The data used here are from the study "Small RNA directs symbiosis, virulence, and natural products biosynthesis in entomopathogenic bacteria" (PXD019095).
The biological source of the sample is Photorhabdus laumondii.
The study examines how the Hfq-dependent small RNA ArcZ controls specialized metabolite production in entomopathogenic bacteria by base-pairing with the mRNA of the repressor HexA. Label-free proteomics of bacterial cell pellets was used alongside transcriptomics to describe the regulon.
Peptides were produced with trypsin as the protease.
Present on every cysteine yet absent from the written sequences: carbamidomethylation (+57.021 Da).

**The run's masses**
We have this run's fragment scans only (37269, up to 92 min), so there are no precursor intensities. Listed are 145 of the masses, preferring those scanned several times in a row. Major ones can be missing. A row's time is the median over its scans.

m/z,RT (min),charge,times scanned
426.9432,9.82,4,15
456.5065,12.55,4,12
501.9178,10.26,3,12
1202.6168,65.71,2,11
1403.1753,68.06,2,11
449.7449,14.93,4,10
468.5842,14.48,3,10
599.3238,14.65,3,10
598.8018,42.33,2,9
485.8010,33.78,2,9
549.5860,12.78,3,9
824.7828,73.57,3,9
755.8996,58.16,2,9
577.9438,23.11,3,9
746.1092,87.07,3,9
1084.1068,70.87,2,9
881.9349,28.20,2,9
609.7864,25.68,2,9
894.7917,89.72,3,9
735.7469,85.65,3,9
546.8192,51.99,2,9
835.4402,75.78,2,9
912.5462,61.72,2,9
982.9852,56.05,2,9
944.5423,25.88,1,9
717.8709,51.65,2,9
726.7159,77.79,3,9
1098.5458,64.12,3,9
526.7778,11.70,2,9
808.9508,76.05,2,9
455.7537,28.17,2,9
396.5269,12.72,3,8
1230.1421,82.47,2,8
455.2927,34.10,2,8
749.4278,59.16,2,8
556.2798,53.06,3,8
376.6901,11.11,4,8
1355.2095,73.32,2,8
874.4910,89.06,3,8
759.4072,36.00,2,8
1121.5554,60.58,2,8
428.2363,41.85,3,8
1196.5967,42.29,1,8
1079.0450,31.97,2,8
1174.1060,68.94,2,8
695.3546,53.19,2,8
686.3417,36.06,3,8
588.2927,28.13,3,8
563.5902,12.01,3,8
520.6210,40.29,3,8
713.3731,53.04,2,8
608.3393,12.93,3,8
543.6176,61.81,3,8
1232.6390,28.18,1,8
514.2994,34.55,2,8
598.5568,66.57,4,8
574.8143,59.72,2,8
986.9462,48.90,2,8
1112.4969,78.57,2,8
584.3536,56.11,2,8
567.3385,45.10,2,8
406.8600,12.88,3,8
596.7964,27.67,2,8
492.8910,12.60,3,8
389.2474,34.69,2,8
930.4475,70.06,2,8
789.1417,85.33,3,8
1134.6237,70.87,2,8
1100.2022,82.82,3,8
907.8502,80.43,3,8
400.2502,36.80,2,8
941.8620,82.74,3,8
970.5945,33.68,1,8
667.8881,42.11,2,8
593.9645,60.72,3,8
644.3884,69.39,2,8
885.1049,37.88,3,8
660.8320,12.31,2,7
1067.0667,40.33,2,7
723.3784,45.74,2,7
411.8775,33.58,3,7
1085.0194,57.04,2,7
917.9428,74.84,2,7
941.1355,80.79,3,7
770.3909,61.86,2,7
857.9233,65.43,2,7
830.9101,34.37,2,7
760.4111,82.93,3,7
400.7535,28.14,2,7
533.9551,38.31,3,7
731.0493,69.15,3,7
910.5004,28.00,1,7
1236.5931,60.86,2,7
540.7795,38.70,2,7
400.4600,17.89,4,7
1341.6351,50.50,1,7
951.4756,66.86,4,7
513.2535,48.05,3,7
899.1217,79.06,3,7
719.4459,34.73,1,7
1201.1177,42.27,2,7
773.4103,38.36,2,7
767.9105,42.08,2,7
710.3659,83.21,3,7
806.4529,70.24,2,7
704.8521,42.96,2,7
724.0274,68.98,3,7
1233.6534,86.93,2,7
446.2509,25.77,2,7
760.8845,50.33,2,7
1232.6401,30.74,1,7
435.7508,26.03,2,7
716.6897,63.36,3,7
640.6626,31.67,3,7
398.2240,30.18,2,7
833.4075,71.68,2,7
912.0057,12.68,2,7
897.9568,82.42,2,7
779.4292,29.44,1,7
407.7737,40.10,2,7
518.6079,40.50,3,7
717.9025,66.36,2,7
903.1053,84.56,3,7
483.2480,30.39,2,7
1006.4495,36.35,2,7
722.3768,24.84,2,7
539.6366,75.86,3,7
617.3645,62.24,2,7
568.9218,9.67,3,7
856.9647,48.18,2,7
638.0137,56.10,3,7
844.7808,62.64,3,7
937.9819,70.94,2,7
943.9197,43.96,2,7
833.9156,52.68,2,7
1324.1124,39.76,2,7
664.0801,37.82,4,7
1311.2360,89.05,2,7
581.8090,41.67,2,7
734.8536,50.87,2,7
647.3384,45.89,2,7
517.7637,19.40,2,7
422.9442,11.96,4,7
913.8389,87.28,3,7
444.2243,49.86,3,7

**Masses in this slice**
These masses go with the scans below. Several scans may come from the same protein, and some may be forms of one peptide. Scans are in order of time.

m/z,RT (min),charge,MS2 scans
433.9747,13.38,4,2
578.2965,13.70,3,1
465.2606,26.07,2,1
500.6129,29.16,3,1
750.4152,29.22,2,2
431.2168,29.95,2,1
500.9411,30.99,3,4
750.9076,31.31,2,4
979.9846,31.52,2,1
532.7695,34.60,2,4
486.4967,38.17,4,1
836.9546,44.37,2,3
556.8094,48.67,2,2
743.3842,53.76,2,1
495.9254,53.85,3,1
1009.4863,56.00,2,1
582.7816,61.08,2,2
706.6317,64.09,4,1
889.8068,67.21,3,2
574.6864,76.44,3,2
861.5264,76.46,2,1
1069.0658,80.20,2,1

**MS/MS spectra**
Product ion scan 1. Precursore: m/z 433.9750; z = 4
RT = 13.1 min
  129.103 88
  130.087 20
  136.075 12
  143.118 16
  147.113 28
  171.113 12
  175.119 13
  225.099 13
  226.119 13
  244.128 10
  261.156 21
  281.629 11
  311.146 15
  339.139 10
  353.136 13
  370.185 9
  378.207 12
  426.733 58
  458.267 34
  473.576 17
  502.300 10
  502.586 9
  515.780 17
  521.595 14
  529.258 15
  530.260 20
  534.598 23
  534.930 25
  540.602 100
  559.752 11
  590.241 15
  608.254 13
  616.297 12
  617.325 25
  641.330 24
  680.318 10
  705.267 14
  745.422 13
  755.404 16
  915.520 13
Matched peaks:
147.113  y1 +K
261.156  y2 +N
502.300  y4 +IQ
617.325  y5 +D
745.422  y6 +K
915.520  y8 +GL
458.267  y8++
515.780  y9++ +N[Deamidated]
641.330  y12++ +GGH
473.576  y13+++ +H
502.586  y14+++ +S
521.595  y15+++ +G
540.602  y16+++ +G
171.113  b2 +LG
616.297  b13++
129.103  y1-H2O
130.087  y1-NH3
244.128  y2-NH3
143.118  a2
225.099  int SH
339.139  int GGSH
Ranking:
1. LGGSHGGHN[Deamidated]GLKDIQNK - 0.98

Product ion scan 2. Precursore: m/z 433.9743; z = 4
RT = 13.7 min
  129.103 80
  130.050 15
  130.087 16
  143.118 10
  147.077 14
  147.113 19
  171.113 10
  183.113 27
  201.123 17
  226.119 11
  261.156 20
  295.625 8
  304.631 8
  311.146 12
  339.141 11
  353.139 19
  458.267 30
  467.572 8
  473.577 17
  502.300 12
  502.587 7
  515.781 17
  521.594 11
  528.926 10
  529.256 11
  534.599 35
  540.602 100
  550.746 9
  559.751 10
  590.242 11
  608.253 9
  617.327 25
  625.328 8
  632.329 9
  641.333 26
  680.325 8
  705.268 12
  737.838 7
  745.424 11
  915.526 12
The same precursor as scan 1. The peaks in common include that scan's y8, y8++, y9++, y12++, y13+++, y14+++, y15+++ and y16+++.
Matched peaks:
147.113  y1 +K
261.156  y2 +N
502.300  y4 +IQ
617.327  y5 +D
745.424  y6 +K
915.526  y8 +GL
458.267  y8++
515.781  y9++ +N[Deamidated]
641.333  y12++ +GGH
473.577  y13+++ +H
502.587  y14+++ +S
521.594  y15+++ +G
540.602  y16+++ +G
171.113  b2 +LG
129.103  y1-H2O
130.087  y1-NH3
632.329  y12-H2O++
143.118  a2
339.141  int GGSH
Ranking:
1. LGGSHGGHN[Deamidated]GLKDIQNK - 0.98

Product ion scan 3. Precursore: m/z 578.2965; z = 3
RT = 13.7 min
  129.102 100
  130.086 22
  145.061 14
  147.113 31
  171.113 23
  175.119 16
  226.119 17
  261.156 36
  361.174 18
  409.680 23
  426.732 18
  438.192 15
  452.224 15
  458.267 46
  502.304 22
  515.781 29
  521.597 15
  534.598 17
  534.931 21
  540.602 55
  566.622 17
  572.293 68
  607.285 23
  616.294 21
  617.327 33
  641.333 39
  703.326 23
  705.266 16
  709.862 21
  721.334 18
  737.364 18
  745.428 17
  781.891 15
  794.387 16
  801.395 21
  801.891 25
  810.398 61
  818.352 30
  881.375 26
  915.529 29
The same neutral mass as scan 2, at another charge and at about the same time. The peaks in common include scan 2's y5, y6, y8, y8++, y9++, y12++, y15+++ and y16+++.
Matched peaks:
147.113  y1 +K
261.156  y2 +N
502.304  y4 +IQ
617.327  y5 +D
745.428  y6 +K
915.529  y8 +GL
458.267  y8++
515.781  y9++ +N[Deamidated]
641.333  y12++ +GGH
709.862  y13++ +H
781.891  y15++ +GS
521.597  y15+++
810.398  y16++ +G
540.602  y16+++
171.113  b2 +LG
452.224  b5 +GSH
703.326  b8 +GGH
818.352  b9 +N[Deamidated]
409.680  b9++
438.192  b10++ +G
616.294  b13++ +LKD
129.102  y1-H2O
130.086  y1-NH3
801.395  y16-H2O++
801.891  y16-NH3++
607.285  b13-H2O++
572.293  parent-H2O+++
145.061  int GS
Ranking:
1. LGGSHGGHN[Deamidated]GLKDIQNK - 0.98

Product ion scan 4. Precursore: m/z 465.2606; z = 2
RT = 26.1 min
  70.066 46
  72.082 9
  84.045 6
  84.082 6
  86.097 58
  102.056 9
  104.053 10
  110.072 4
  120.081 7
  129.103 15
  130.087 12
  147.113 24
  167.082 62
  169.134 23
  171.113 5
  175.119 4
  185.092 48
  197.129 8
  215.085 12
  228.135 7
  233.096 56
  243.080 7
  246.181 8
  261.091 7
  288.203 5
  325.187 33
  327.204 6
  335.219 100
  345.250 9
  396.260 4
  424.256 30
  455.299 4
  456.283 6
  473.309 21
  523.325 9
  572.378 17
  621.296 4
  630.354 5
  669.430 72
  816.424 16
Matched peaks: no ion series assigned
Ranking: unassigned

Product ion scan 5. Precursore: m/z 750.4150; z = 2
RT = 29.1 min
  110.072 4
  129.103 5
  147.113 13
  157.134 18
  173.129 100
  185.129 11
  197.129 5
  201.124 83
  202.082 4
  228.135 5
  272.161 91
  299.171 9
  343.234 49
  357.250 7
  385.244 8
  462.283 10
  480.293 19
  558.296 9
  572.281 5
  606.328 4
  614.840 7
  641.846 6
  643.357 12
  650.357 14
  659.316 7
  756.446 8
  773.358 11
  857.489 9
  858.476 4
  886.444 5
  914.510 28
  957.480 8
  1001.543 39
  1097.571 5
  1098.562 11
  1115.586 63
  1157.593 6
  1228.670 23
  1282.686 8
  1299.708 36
Matched peaks:
147.113  y1 +K
343.234  y3 +PV
480.293  y4 +H
756.446  y6 +LY
914.510  y8 +GT
1001.543  y9 +S
1115.586  y10 +N
558.296  y10++
1228.670  y11 +L
614.840  y11++
1299.708  y12 +A
650.357  y12++
201.124  b2 +TV
272.161  b3 +A
385.244  b4 +L
1157.593  b11
129.103  y1-H2O
462.283  y4-H2O
1097.571  y10-H2O
1098.562  y10-NH3
606.328  y11-NH3++
1282.686  y12-NH3
641.846  y12-NH3++
173.129  a2
357.250  a4
157.134  int AL-CO
185.129  int AL
197.129  int PV
202.082  int NS
228.135  int LN
299.171  int ALN
110.072  immonium H
Ranking:
1. TVALNSGTLYHPVK - 0.99

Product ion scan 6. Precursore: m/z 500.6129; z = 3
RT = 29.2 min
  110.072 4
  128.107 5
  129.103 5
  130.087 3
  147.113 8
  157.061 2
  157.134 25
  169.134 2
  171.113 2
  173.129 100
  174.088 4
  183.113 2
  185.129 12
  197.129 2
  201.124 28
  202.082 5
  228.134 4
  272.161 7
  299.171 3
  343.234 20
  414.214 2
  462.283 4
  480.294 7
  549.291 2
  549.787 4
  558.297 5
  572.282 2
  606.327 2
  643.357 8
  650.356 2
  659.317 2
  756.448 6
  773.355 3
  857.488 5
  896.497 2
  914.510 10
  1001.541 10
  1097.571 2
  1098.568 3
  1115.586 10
Same neutral mass as scan 5, at another charge and at about the same time. Shared peaks include scan 5's y3, y4, y6, y8, y9, y10, y10++ and y12++.
Matched peaks:
147.113  y1 +K
343.234  y3 +PV
480.294  y4 +H
756.448  y6 +LY
914.510  y8 +GT
1001.541  y9 +S
1115.586  y10 +N
558.297  y10++
650.356  y12++ +AL
201.124  b2 +TV
272.161  b3 +A
129.103  y1-H2O
130.087  y1-NH3
462.283  y4-H2O
896.497  y8-H2O
1097.571  y10-H2O
1098.568  y10-NH3
549.291  y10-H2O++
549.787  y10-NH3++
606.327  y11-NH3++
183.113  b2-H2O
173.129  a2
157.134  int AL-CO
169.134  int PV-CO
171.113  int VA
174.088  int NS-CO
185.129  int AL
197.129  int PV
202.082  int NS
228.134  int LN
299.171  int ALN
414.214  int LYH
110.072  immonium H
Ranking:
1. TVALNSGTLYHPVK - 0.99

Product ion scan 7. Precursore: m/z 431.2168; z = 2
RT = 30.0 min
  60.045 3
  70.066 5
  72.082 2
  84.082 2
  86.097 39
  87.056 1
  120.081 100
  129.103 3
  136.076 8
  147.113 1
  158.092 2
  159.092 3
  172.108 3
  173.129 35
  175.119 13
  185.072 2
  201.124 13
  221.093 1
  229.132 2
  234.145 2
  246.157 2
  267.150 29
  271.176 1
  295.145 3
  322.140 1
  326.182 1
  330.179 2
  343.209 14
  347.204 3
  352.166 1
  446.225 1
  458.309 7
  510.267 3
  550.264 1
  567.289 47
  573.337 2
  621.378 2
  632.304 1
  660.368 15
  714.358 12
Matched peaks:
175.119  y1 +R
246.157  y2 +A
347.204  y3 +T
510.267  y4 +Y
567.289  y5 +G
714.358  y6 +F
295.145  b2 +FF
352.166  b3 +G
158.092  y1-NH3
229.132  y2-NH3
330.179  y3-NH3
550.264  y5-NH3
267.150  a2
221.093  int GY
322.140  int GYT
120.081  immonium F
136.076  immonium Y
Ranking:
1. FFGYTAR - 0.99

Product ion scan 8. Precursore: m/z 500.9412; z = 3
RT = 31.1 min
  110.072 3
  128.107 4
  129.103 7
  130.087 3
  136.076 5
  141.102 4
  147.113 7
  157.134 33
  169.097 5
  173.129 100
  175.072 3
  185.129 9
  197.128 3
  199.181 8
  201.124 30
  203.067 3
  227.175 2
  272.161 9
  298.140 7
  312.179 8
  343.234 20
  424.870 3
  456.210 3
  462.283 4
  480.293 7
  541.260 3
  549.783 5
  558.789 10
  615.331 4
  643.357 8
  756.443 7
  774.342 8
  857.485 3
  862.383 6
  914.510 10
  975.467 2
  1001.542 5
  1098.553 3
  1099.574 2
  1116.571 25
Relative to scan 6, the neutral mass is about 0.98 Da heavier. Recurring here: that scan's b2, b3, y1, y3, y4, y6, y8 and y9. Moved by the same mass, divided by the ion's charge: that scan's y10 to 1116.571, y10++ to 558.789.
Matched peaks:
147.113  y1 +K
343.234  y3 +PV
480.293  y4 +H
643.357  y5 +Y
756.443  y6 +L
857.485  y7 +T
914.510  y8 +G
1001.542  y9 +S
1116.571  y10 +N[Deamidated]
558.789  y10++
615.331  y11++ +L
201.124  b2 +TV
272.161  b3 +A
129.103  y1-H2O
130.087  y1-NH3
462.283  y4-H2O
1098.553  y10-H2O
549.783  y10-H2O++
173.129  a2
157.134  int AL-CO
175.072  int N[Deamidated]S-CO
185.129  int AL
197.128  int PV
203.067  int N[Deamidated]S
110.072  immonium H
136.076  immonium Y
1099.574  y10-H2O M+1
Ranking:
1. TVALN[Deamidated]SGTLYHPVK - 0.99

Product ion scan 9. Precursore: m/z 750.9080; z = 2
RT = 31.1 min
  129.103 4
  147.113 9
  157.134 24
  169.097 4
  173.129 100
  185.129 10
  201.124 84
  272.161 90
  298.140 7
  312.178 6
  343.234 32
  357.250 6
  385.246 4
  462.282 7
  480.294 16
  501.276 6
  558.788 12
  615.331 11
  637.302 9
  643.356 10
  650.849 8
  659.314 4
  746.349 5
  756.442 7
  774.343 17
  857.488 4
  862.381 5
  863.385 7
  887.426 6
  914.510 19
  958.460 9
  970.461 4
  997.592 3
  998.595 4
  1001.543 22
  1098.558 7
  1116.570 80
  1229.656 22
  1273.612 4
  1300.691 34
Same neutral mass as scan 8, in a different charge state and at about the same time. The peaks in common include that scan's y5, y6, y7, y8, y9, y10, y10++ and y11++.
Matched peaks:
147.113  y1 +K
343.234  y3 +PV
480.294  y4 +H
643.356  y5 +Y
756.442  y6 +L
857.488  y7 +T
914.510  y8 +G
1001.543  y9 +S
501.276  y9++
1116.570  y10 +N[Deamidated]
558.788  y10++
1229.656  y11 +L
615.331  y11++
1300.691  y12 +A
650.849  y12++
201.124  b2 +TV
272.161  b3 +A
385.246  b4 +L
129.103  y1-H2O
462.282  y4-H2O
1098.558  y10-H2O
173.129  a2
357.250  a4
157.134  int AL-CO
185.129  int AL
Ranking:
1. TVALN[Deamidated]SGTLYHPVK - 0.99

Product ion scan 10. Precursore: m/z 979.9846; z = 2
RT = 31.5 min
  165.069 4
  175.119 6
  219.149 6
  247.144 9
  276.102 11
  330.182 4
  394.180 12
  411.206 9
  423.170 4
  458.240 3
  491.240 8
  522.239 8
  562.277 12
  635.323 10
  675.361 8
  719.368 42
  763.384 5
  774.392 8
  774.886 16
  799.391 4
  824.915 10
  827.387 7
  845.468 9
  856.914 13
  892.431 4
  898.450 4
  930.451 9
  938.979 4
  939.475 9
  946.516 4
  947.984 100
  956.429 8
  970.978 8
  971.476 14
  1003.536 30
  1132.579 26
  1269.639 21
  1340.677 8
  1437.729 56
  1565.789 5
Matched peaks:
175.119  y1 +R
491.240  y5
562.277  y6 +A
675.361  y7 +I
845.468  y9 +GI
946.516  y10 +T
1003.536  y11 +G
1132.579  y12 +E
1269.639  y13 +H
635.323  y13++
1340.677  y14 +A
1437.729  y15 +P
719.368  y15++
1565.789  y16 +Q
856.914  y17++ +M[Oxidation]
930.451  y18++ +F
247.144  b2 +VF
394.180  b3 +M[Oxidation]
522.239  b4 +Q
827.387  b7 +PAH
956.429  b8 +E
763.384  b15++
774.392  y16-H2O++
774.886  y16-NH3++
824.915  y17-CH4SO++
898.450  y18-CH4SO++
330.182  b3-CH4SO
458.240  b4-CH4SO
892.431  b8-CH4SO
219.149  a2
799.391  a7
947.984  parent-CH4SO++
970.978  parent-H2O++
971.476  parent-NH3++
276.102  int M[Oxidation]Q
423.170  int FM[Oxidation]Q
Ranking:
1. VFM[Oxidation]QPAHEGTGIIAGGAMR - 0.99

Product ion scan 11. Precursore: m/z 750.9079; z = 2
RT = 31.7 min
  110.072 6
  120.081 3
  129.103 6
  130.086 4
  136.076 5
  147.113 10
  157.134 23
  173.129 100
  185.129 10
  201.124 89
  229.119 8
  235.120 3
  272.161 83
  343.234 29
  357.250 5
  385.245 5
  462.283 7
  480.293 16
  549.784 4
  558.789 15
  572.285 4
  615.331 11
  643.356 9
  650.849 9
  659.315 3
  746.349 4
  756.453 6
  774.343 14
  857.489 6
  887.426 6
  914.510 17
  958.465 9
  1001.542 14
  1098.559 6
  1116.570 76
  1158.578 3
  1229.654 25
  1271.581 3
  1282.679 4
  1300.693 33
Same precursor as scan 9. Recurring here: that scan's y8, y9, y10, y10++, y11, y11++, y12 and y12++.
Matched peaks:
147.113  y1 +K
343.234  y3 +PV
480.293  y4 +H
643.356  y5 +Y
857.489  y7 +TL
914.510  y8 +G
1001.542  y9 +S
1116.570  y10 +N[Deamidated]
558.789  y10++
1229.654  y11 +L
615.331  y11++
1300.693  y12 +A
650.849  y12++
201.124  b2 +TV
272.161  b3 +A
385.245  b4 +L
1158.578  b11
129.103  y1-H2O
130.086  y1-NH3
462.283  y4-H2O
1098.559  y10-H2O
549.784  y10-H2O++
1282.679  y12-H2O
173.129  a2
357.250  a4
157.134  int AL-CO
185.129  int AL
229.119  int LN[Deamidated]
235.120  int HP
110.072  immonium H
136.076  immonium Y
Ranking:
1. TVALN[Deamidated]SGTLYHPVK - 0.99

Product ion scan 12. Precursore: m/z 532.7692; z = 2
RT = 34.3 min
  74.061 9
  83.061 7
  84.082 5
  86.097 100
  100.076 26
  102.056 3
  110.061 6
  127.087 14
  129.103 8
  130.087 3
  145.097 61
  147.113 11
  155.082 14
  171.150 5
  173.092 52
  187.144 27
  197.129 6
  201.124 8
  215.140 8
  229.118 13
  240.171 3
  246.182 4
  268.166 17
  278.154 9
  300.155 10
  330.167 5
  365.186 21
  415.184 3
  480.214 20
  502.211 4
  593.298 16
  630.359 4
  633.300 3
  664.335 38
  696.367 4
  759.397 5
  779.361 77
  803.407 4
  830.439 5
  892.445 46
Matched peaks:
147.113  y1 +K
278.154  y2 +M
365.186  y3 +S
480.214  y4 +D
593.298  y5 +L
664.335  y6 +A
779.361  y7 +D
892.445  y8 +L
173.092  b2 +AT
129.103  y1-H2O
130.087  y1-NH3
155.082  b2-H2O
268.166  b3-H2O
145.097  a2
187.144  int TL-CO
197.129  int TL-H2O
201.124  int LD-CO
215.140  int TL
229.118  int LD
300.155  int LDA
330.167  int TLD
415.184  int DALD
74.061  immonium T
84.082  immonium K-NH3
86.097  immonium L/I
Ranking:
1. ATLDALDSMK - 0.99

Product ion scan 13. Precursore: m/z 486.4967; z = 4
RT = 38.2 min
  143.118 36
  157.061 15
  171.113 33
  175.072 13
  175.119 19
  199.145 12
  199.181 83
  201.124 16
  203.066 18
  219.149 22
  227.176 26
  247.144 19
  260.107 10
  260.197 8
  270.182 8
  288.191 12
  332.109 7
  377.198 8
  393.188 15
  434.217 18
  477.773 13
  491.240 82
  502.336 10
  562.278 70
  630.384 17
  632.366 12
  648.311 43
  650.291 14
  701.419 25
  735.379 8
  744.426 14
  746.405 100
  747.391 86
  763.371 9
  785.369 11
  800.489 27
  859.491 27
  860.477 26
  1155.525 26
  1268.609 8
Against scan 10, this peptide measures about 16.00 Da lighter. The peaks in common include scan 10's b2, y1, y5 and y6.
Matched peaks:
175.119  y1 +R
377.198  y3 +AM
434.217  y4 +G
491.240  y5 +G
562.278  y6 +A
247.144  b2 +VF
1155.525  b11
1268.609  b12 +I
219.149  a2
260.107  int GAM
Ranking:
1. VFMQPAHEGTGIIAGGAMR - 0.90

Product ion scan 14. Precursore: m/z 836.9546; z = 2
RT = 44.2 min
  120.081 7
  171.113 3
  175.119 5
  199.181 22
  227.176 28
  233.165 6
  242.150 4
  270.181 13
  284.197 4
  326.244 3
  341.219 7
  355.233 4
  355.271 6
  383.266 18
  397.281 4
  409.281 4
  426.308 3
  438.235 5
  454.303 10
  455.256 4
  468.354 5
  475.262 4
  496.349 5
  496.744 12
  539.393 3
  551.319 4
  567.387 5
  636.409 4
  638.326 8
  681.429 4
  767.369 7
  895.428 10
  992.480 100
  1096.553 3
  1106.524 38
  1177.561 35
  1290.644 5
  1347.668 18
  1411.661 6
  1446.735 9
Matched peaks:
175.119  y1 +R
475.262  y4 +AQT
638.326  y5 +Y
767.369  y6 +E
895.428  y8 +GA
992.480  y9 +P
496.744  y9++
1106.524  y10 +N
1177.561  y11 +A
1290.644  y12 +L
1347.668  y13 +G
1446.735  y14 +V
227.176  b2 +LI
326.244  b3 +V
383.266  b4 +G
496.349  b5 +L
567.387  b6 +A
681.429  b7 +N
199.181  a2
355.271  a4
468.354  a5
539.393  a6
171.113  int GL
242.150  int GLA
270.181  int IVG
341.219  int VGLA
Ranking:
1. LIVGLANPGAEYAQTR - 0.99

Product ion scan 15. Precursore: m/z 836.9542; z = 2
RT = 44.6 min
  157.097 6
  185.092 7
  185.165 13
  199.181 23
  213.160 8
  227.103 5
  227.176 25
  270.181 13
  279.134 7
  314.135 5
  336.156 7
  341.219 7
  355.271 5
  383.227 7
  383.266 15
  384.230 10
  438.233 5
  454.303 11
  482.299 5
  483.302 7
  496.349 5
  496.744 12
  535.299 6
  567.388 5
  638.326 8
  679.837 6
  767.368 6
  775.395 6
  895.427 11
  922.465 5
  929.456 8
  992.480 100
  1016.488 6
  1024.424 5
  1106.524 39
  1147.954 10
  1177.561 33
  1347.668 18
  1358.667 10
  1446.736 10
The same precursor as scan 14 and at about the same time. Shared peaks include that scan's y6, y8, y9, y9++, y10, y11, y13 and y14.
Matched peaks:
638.326  y5
767.368  y6 +E
895.427  y8 +GA
992.480  y9 +P
496.744  y9++
1106.524  y10 +N
1177.561  y11 +A
1347.668  y13 +GL
1446.736  y14 +V
227.176  b2 +LI
383.266  b4 +VG
496.349  b5 +L
567.388  b6 +A
199.181  a2
355.271  a4
157.097  int VG
185.165  int IV-CO
213.160  int IV
270.181  int IVG
341.219  int VGLA
Ranking:
1. LIVGLANPGAEYAQTR - 0.99

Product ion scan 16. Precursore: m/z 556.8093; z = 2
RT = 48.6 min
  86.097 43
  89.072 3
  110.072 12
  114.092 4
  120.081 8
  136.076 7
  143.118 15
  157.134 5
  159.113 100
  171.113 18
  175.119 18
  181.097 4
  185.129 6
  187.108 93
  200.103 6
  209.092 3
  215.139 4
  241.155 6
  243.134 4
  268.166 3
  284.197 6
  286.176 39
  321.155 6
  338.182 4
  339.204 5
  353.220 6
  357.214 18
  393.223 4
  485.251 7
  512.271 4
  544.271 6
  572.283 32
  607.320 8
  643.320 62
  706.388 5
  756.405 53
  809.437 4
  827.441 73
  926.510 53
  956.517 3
Matched peaks:
175.119  y1 +R
338.182  y2 +Y
485.251  y3 +F
572.283  y4 +S
643.320  y5 +A
756.405  y6 +L
827.441  y7 +A
926.510  y8 +V
187.108  b2 +SV
286.176  b3 +V
357.214  b4 +A
321.155  y2-NH3
809.437  y7-H2O
268.166  b3-H2O
339.204  b4-H2O
159.113  a2
143.118  int VA-CO
157.134  int AL-CO
171.113  int VA
185.129  int AL
284.197  int VAL
86.097  immonium L/I
120.081  immonium F
136.076  immonium Y
Ranking:
1. SVVALASFYR - 0.99

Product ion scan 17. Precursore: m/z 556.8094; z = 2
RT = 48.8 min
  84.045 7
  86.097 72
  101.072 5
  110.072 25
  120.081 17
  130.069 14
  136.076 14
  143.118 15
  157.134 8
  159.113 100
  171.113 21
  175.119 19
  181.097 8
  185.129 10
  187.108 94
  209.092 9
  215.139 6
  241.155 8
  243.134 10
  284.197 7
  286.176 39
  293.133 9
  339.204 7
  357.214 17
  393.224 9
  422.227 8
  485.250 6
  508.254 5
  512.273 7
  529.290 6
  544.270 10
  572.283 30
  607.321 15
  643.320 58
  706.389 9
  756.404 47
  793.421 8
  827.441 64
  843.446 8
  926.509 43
Same precursor as scan 16 and at about the same time. The peaks in common include scan 16's b4, y1, y3, y4, y5, y6, y7 and y8.
Matched peaks:
175.119  y1 +R
485.250  y3 +FY
572.283  y4 +S
643.320  y5 +A
756.404  y6 +L
827.441  y7 +A
926.509  y8 +V
187.108  b2 +SV
286.176  b3 +V
357.214  b4 +A
339.204  b4-H2O
159.113  a2
143.118  int VA-CO
157.134  int AL-CO
171.113  int VA
185.129  int AL
284.197  int VAL
86.097  immonium L/I
120.081  immonium F
136.076  immonium Y
Ranking:
1. SVVALASFYR - 0.99

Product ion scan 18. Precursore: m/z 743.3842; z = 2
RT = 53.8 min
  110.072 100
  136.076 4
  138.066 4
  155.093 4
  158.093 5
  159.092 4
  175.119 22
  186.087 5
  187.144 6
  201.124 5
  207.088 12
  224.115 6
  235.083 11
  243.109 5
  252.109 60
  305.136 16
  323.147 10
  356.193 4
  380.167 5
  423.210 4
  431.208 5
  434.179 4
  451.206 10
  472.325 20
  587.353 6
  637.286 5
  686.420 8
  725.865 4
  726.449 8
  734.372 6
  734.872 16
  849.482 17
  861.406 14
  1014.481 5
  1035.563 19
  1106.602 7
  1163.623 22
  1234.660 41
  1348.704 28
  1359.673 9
Matched peaks:
175.119  y1 +R
472.325  y4 +LLA
587.353  y5 +D
686.420  y6 +V
849.482  y7 +Y
1035.563  y8 +W
1106.602  y9 +A
1163.623  y10 +G
1234.660  y11 +A
1348.704  y12 +N
252.109  b2 +HN
323.147  b3 +A
380.167  b4 +G
451.206  b5 +A
637.286  b6 +W
158.093  y1-NH3
235.083  b2-NH3
305.136  b3-H2O
434.179  b5-NH3
224.115  a2
423.210  a5
734.872  parent-NH3++
186.087  int NA
243.109  int NAG
110.072  immonium H
136.076  immonium Y
159.092  immonium W
Ranking:
1. HNAGAWYVDLLAR - 0.99

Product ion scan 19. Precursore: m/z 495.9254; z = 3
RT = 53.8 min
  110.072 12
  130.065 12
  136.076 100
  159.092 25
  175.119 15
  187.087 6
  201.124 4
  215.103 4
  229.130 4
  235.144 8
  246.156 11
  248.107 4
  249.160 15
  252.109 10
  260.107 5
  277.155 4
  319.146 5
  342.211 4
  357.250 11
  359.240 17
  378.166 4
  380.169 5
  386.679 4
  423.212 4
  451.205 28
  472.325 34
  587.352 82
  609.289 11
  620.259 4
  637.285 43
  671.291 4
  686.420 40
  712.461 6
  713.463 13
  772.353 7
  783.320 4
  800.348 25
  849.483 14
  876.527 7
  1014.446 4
Same neutral mass as scan 18, at another charge and at about the same time. Shared peaks include scan 18's b4, b5, b6, y1, y4, y5, y6 and y7.
Matched peaks:
175.119  y1 +R
246.156  y2 +A
359.240  y3 +L
472.325  y4 +L
587.352  y5 +D
686.420  y6 +V
849.483  y7 +Y
252.109  b2 +HN
380.169  b4 +AG
451.205  b5 +A
637.285  b6 +W
319.146  b6++
800.348  b7 +Y
1014.446  b9 +VD
229.130  y2-NH3
342.211  y3-NH3
620.259  b6-NH3
783.320  b7-NH3
423.212  a5
609.289  a6
772.353  a7
215.103  int VD
378.166  int YVD
110.072  immonium H
136.076  immonium Y
159.092  immonium W
Ranking:
1. HNAGAWYVDLLAR - 0.99

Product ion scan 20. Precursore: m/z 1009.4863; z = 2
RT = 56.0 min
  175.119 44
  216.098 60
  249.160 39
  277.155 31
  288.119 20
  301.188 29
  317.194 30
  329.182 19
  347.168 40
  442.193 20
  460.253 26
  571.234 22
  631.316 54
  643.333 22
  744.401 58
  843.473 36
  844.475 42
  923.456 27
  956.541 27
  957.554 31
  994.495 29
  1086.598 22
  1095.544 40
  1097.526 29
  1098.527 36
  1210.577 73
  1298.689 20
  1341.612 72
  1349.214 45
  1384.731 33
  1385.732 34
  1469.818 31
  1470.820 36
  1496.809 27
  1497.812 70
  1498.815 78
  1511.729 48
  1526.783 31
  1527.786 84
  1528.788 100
Matched peaks:
175.119  y1 +R
347.168  y3 +GD
460.253  y4 +I
923.456  y8
994.495  y9 +A
1210.577  y11 +DT
1341.612  y12 +M
1511.729  y14 +GL
277.155  b2 +YL
249.160  a2
288.119  int TEG
Ranking:
1. YLTEGLMDTANSYVIGDR - 0.99
Further peaks fit a co-eluting peptide: SGAITTDNSRPALVIPTNEELVIAQDAAR (3+), giving b3 216.098, y3 317.194, b4 329.182, y6 631.316, y7 744.401, y8 843.473, y9 956.541, b15 1496.809, y14 1526.783

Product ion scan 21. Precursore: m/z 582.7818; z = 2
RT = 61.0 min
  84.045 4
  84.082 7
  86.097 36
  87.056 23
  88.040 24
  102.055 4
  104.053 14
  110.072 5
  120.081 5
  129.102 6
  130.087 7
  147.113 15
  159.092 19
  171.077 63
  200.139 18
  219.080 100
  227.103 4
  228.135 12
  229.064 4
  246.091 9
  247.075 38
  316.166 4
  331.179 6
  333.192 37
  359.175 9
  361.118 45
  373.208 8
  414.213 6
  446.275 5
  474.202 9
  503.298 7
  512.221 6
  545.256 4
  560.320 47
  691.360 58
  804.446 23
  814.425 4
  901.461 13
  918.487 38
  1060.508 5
Matched peaks:
147.113  y1 +K
333.192  y2 +W
446.275  y3 +L
503.298  y4 +G
560.320  y5 +G
691.360  y6 +M
804.446  y7 +L
918.487  y8 +N
247.075  b2 +DM
361.118  b3 +N
474.202  b4 +L
129.102  y1-H2O
130.087  y1-NH3
316.166  y2-NH3
901.461  y8-NH3
229.064  b2-H2O
88.040  a1
219.080  a2
200.139  int NL-CO
228.135  int NL
246.091  int MN
359.175  int MNL
414.213  int GGLW
84.082  immonium K-NH3
86.097  immonium L/I
87.056  immonium N
104.053  immonium M
159.092  immonium W
Ranking:
1. DMNLMGGLWK - 0.99

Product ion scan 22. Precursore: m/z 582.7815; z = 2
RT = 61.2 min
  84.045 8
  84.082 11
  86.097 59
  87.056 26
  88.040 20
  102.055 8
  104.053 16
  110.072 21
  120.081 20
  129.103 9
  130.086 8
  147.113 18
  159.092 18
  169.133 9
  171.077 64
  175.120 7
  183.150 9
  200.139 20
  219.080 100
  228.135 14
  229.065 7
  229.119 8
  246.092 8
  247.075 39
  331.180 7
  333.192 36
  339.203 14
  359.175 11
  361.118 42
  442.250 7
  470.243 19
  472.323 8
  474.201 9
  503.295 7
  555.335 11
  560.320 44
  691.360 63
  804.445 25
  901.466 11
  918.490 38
The same precursor as scan 21 and at about the same time. Shared peaks include scan 21's b4, y1, y2, y4, y5, y6, y7 and y8.
Matched peaks:
147.113  y1 +K
333.192  y2 +W
503.295  y4 +GL
560.320  y5 +G
691.360  y6 +M
804.445  y7 +L
918.490  y8 +N
247.075  b2 +DM
361.118  b3 +N
474.201  b4 +L
129.103  y1-H2O
130.086  y1-NH3
901.466  y8-NH3
229.065  b2-H2O
88.040  a1
219.080  a2
200.139  int NL-CO
228.135  int NL
246.092  int MN
359.175  int MNL
84.082  immonium K-NH3
86.097  immonium L/I
87.056  immonium N
104.053  immonium M
159.092  immonium W
Ranking:
1. DMNLMGGLWK - 0.99

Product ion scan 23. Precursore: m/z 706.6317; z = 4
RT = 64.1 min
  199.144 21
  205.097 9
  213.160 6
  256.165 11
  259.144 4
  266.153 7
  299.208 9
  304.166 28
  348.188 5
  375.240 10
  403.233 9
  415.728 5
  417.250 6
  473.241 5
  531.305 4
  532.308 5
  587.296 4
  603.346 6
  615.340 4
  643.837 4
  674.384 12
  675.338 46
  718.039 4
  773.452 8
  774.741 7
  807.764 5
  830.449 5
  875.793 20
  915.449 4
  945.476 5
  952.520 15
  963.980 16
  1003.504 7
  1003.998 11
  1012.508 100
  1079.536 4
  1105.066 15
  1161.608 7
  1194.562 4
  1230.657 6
Matched peaks:
531.305  y4
266.153  y4++
830.449  y7 +AID
415.728  y7++
945.476  y8 +D
473.241  y8++
587.296  y10++ +ID
643.837  y11++ +L
915.449  y16++
963.980  y17++ +P
1012.508  y18++ +P
675.338  y18+++
718.039  y19+++ +K
1105.066  y20++ +G
1161.608  y21++ +L
774.741  y21+++
807.764  y22+++ +V
875.793  y24+++ +GF
199.144  b2 +VV
256.165  b3 +G
403.233  b4 +F
1003.504  y18-H2O++
1003.998  y18-NH3++
375.240  a4
205.097  int GF
213.160  int VL
299.208  int LGK
304.166  int VGF
417.250  int GFVL
Ranking:
1. VVGFVLGKPPASEQQLIDDAIDEARR - 0.99

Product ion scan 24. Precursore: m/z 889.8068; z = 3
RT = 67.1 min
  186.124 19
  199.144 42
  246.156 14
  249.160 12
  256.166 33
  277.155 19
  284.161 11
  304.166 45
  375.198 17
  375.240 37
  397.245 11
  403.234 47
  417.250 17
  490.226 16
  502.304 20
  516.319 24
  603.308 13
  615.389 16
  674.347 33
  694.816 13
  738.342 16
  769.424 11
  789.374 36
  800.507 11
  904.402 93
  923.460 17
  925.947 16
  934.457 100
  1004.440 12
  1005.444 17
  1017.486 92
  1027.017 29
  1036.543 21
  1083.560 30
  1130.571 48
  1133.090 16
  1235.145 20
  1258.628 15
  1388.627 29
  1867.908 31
Against scan 23, this peptide measures about 156.10 Da lighter. Recurring here: that scan's b2, b3 and b4. Moved by the same mass, divided by the ion's charge: that scan's y4 to 375.198 (y3 here), y7 to 674.347 (y6 here), y8 to 789.374 (y7 here), y18++ to 934.457 (y17++ here), y20++ to 1027.017 (y19++ here).
Matched peaks:
246.156  y2 +AR
375.198  y3 +E
490.226  y4 +D
603.308  y5 +I
674.347  y6 +A
789.374  y7 +D
904.402  y8 +D
1017.486  y9 +I
1130.571  y10 +L
1258.628  y11 +Q
1867.908  y17
934.457  y17++
1027.017  y19++ +GK
1083.560  y20++ +L
1133.090  y21++ +V
1235.145  y23++ +GF
199.144  b2 +VV
256.166  b3 +G
403.234  b4 +F
502.304  b5 +V
615.389  b6 +L
800.507  b8 +GK
769.424  b15++
925.947  y17-NH3++
375.240  a4
186.124  int GK
304.166  int VGF
417.250  int GFVL
Ranking:
1. VVGFVLGKPPASEQQLIDDAIDEAR - 0.99

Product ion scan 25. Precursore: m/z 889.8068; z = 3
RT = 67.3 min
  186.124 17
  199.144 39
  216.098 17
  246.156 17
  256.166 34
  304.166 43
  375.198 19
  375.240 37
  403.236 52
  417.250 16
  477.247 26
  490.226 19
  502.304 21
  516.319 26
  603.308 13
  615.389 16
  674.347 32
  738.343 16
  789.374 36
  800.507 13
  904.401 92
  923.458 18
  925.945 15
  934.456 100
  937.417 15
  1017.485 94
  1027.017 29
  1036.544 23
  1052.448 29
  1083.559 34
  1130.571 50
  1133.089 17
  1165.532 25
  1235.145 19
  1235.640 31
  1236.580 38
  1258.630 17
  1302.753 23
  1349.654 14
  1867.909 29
The same precursor as scan 24 and at about the same time. Recurring here: scan 24's y10, y11, y17, y17++, y19++, y20++, y21++ and y23++.
Matched peaks:
246.156  y2 +AR
375.198  y3 +E
490.226  y4 +D
603.308  y5 +I
674.347  y6 +A
789.374  y7 +D
904.401  y8 +D
1017.485  y9 +I
1130.571  y10 +L
1258.630  y11 +Q
1867.909  y17
934.456  y17++
1027.017  y19++ +GK
1083.559  y20++ +L
1133.089  y21++ +V
1235.145  y23++ +GF
199.144  b2 +VV
256.166  b3 +G
403.236  b4 +F
502.304  b5 +V
615.389  b6 +L
800.507  b8 +GK
925.945  y17-NH3++
375.240  a4
186.124  int GK
304.166  int VGF
417.250  int GFVL
1235.640  y23++ M+1
Ranking:
1. VVGFVLGKPPASEQQLIDDAIDEAR - 0.99

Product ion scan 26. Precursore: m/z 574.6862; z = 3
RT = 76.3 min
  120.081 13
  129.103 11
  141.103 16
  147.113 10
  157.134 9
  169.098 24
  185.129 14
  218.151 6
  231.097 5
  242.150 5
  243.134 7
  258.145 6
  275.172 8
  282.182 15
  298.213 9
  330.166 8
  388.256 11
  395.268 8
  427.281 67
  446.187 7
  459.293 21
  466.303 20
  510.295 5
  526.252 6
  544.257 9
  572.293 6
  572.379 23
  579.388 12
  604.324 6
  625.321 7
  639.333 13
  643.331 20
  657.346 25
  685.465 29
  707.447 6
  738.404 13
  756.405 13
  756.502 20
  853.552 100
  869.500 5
Matched peaks:
147.113  y1 +K
275.172  y2 +Q
388.256  y3 +L
459.293  y4 +A
572.379  y5 +L
685.465  y6 +L
756.502  y7 +A
853.552  y8 +P
427.281  y8++
185.129  b2 +LA
298.213  b3 +L
657.346  b6 +ETE
869.500  b8 +VI
129.103  y1-H2O
258.145  y2-NH3
510.295  b5-H2O
639.333  b6-H2O
738.404  b7-H2O
157.134  a2
141.103  int PA-CO
169.098  int PA
231.097  int ET
242.150  int LQ
243.134  int LE
282.182  int IPA
330.166  int TEV
395.268  int IPAL
466.303  int PALLA
579.388  int PALLAL
Ranking:
1. LALETEVIPALLALQK - 0.99

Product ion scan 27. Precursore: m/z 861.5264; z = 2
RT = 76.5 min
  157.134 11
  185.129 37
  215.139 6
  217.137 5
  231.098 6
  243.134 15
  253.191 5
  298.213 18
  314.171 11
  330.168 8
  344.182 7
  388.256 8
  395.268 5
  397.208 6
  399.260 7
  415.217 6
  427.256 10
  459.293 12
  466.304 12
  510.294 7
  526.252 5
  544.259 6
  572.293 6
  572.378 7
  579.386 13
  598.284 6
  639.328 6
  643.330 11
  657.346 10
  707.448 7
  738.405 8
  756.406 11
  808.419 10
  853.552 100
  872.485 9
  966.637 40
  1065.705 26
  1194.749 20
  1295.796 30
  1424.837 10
Same neutral mass as scan 26, at another charge and at about the same time. Shared peaks include scan 26's b2, b3, b6, y3, y4, y5 and y8.
Matched peaks:
388.256  y3 +LQK
459.293  y4 +A
572.378  y5 +L
853.552  y8 +PAL
966.637  y9 +I
1065.705  y10 +V
1194.749  y11 +E
1295.796  y12 +T
1424.837  y13 +E
185.129  b2 +LA
298.213  b3 +L
427.256  b4 +E
657.346  b6 +TE
510.294  b5-H2O
738.405  b7-H2O
157.134  a2
399.260  a4
215.139  int LE-CO
231.098  int ET
243.134  int LE
314.171  int ALE
330.168  int TEV
344.182  int LET
395.268  int IPAL
415.217  int ALET
466.304  int PALLA
579.386  int PALLAL
Ranking:
1. LALETEVIPALLALQK - 0.99

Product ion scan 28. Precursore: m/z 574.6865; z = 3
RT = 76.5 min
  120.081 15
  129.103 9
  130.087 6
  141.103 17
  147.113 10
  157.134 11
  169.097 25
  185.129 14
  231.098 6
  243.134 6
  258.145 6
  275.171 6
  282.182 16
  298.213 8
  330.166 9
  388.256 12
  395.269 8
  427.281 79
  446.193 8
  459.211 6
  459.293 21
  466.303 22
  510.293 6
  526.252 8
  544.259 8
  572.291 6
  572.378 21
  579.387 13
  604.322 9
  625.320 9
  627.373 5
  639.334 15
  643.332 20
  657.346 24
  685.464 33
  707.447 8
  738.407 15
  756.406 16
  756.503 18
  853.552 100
The same neutral mass as scan 27, in a different charge state and at about the same time. Shared peaks include scan 27's b2, b3, b6, y3, y4, y5 and y8.
Matched peaks:
147.113  y1 +K
275.171  y2 +Q
388.256  y3 +L
459.293  y4 +A
572.378  y5 +L
685.464  y6 +L
756.503  y7 +A
853.552  y8 +P
427.281  y8++
185.129  b2 +LA
298.213  b3 +L
657.346  b6 +ETE
129.103  y1-H2O
130.087  y1-NH3
258.145  y2-NH3
510.293  b5-H2O
639.334  b6-H2O
738.407  b7-H2O
157.134  a2
141.103  int PA-CO
169.097  int PA
231.098  int ET
243.134  int LE
282.182  int IPA
330.166  int TEV
395.269  int IPAL
459.211  int ETEV
466.303  int PALLA
579.387  int PALLAL
Ranking:
1. LALETEVIPALLALQK - 0.99

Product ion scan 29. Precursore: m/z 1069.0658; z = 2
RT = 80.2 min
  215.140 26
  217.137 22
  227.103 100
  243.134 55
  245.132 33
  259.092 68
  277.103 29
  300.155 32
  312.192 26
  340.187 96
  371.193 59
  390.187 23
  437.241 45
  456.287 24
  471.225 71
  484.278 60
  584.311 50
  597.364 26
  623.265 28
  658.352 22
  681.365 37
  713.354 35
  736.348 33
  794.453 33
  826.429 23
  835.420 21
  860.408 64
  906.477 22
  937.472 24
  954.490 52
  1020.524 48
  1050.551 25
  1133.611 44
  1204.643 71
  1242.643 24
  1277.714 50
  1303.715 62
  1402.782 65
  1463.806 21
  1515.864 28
Matched peaks:
277.103  y2 +EE
390.187  y3 +L
860.408  y7
300.155  b3 +IAD
371.193  b4 +A
484.278  b5 +I
597.364  b6 +I
826.429  b8 +ND
954.490  b9 +Q
1277.714  b12 +LPL
259.092  y2-H2O
937.472  b9-NH3
1050.551  b10-NH3
456.287  a5
340.187  int LPE
437.241  int PLPE
471.225  int INDQ
584.311  int PEIML
681.365  int PLPEIM
713.354  int PEIMLE
Ranking:
1. IADAIINDQLPLPEIMLEE - 0.90

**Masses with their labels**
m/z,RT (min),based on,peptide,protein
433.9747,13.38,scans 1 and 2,LGGSHGGHN[Deamidated]GLKDIQNK,pth
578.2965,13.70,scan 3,LGGSHGGHN[Deamidated]GLKDIQNK,pth
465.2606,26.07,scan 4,unknown,-
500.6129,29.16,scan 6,TVALNSGTLYHPVK,rpsE
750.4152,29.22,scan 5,TVALNSGTLYHPVK,rpsE
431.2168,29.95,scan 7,FFGYTAR,pth
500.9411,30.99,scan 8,TVALN[Deamidated]SGTLYHPVK,rpsE
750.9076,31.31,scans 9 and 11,TVALN[Deamidated]SGTLYHPVK,rpsE
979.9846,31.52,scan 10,VFM[Oxidation]QPAHEGTGIIAGGAMR,rpsE
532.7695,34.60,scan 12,ATLDALDSMK,rpsE
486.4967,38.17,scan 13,VFMQPAHEGTGIIAGGAMR,rpsE
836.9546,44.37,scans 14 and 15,LIVGLANPGAEYAQTR,pth
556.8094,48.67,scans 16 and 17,SVVALASFYR,pth
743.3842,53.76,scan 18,HNAGAWYVDLLAR,pth
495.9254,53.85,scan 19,HNAGAWYVDLLAR,pth
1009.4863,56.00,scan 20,YLTEGLMDTANSYVIGDR,hisB
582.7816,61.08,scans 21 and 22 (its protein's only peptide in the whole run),DMNLMGGLWK,nuoM (rests on one peptide)
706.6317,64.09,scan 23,VVGFVLGKPPASEQQLIDDAIDEARR,pth
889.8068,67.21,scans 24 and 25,VVGFVLGKPPASEQQLIDDAIDEAR,pth
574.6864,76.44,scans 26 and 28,LALETEVIPALLALQK,hisB
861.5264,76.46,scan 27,LALETEVIPALLALQK,hisB
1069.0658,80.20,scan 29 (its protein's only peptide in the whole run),IADAIINDQLPLPEIMLEE,Histidine ammonia-lyase (A0A6L9JLC5) (rests on one peptide)

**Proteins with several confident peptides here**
- Scans 1, 2, 3, 7, 14, 15, 16, 17, 18, 19, 23, 24 and 25: 7 peptides of Peptidyl-tRNA hydrolase (pth, Q7N5A1). These scans cover residues 6-34, 46-52, 75-84, 108-124 and 147-172 of its 196 residues.
- Scans 5, 6, 8, 9, 10, 11, 12 and 13: 3 peptides of Small ribosomal subunit protein uS5 (rpsE, Q7MYG8). These scans cover residues 73-86, 94-112 and 139-148 of its 166 residues.
- Scans 20, 26, 27 and 28: 2 peptides of Histidine biosynthesis bifunctional protein HisB (hisB, Q7N6I2). These scans cover residues 30-45 and 114-131 of its 355 residues.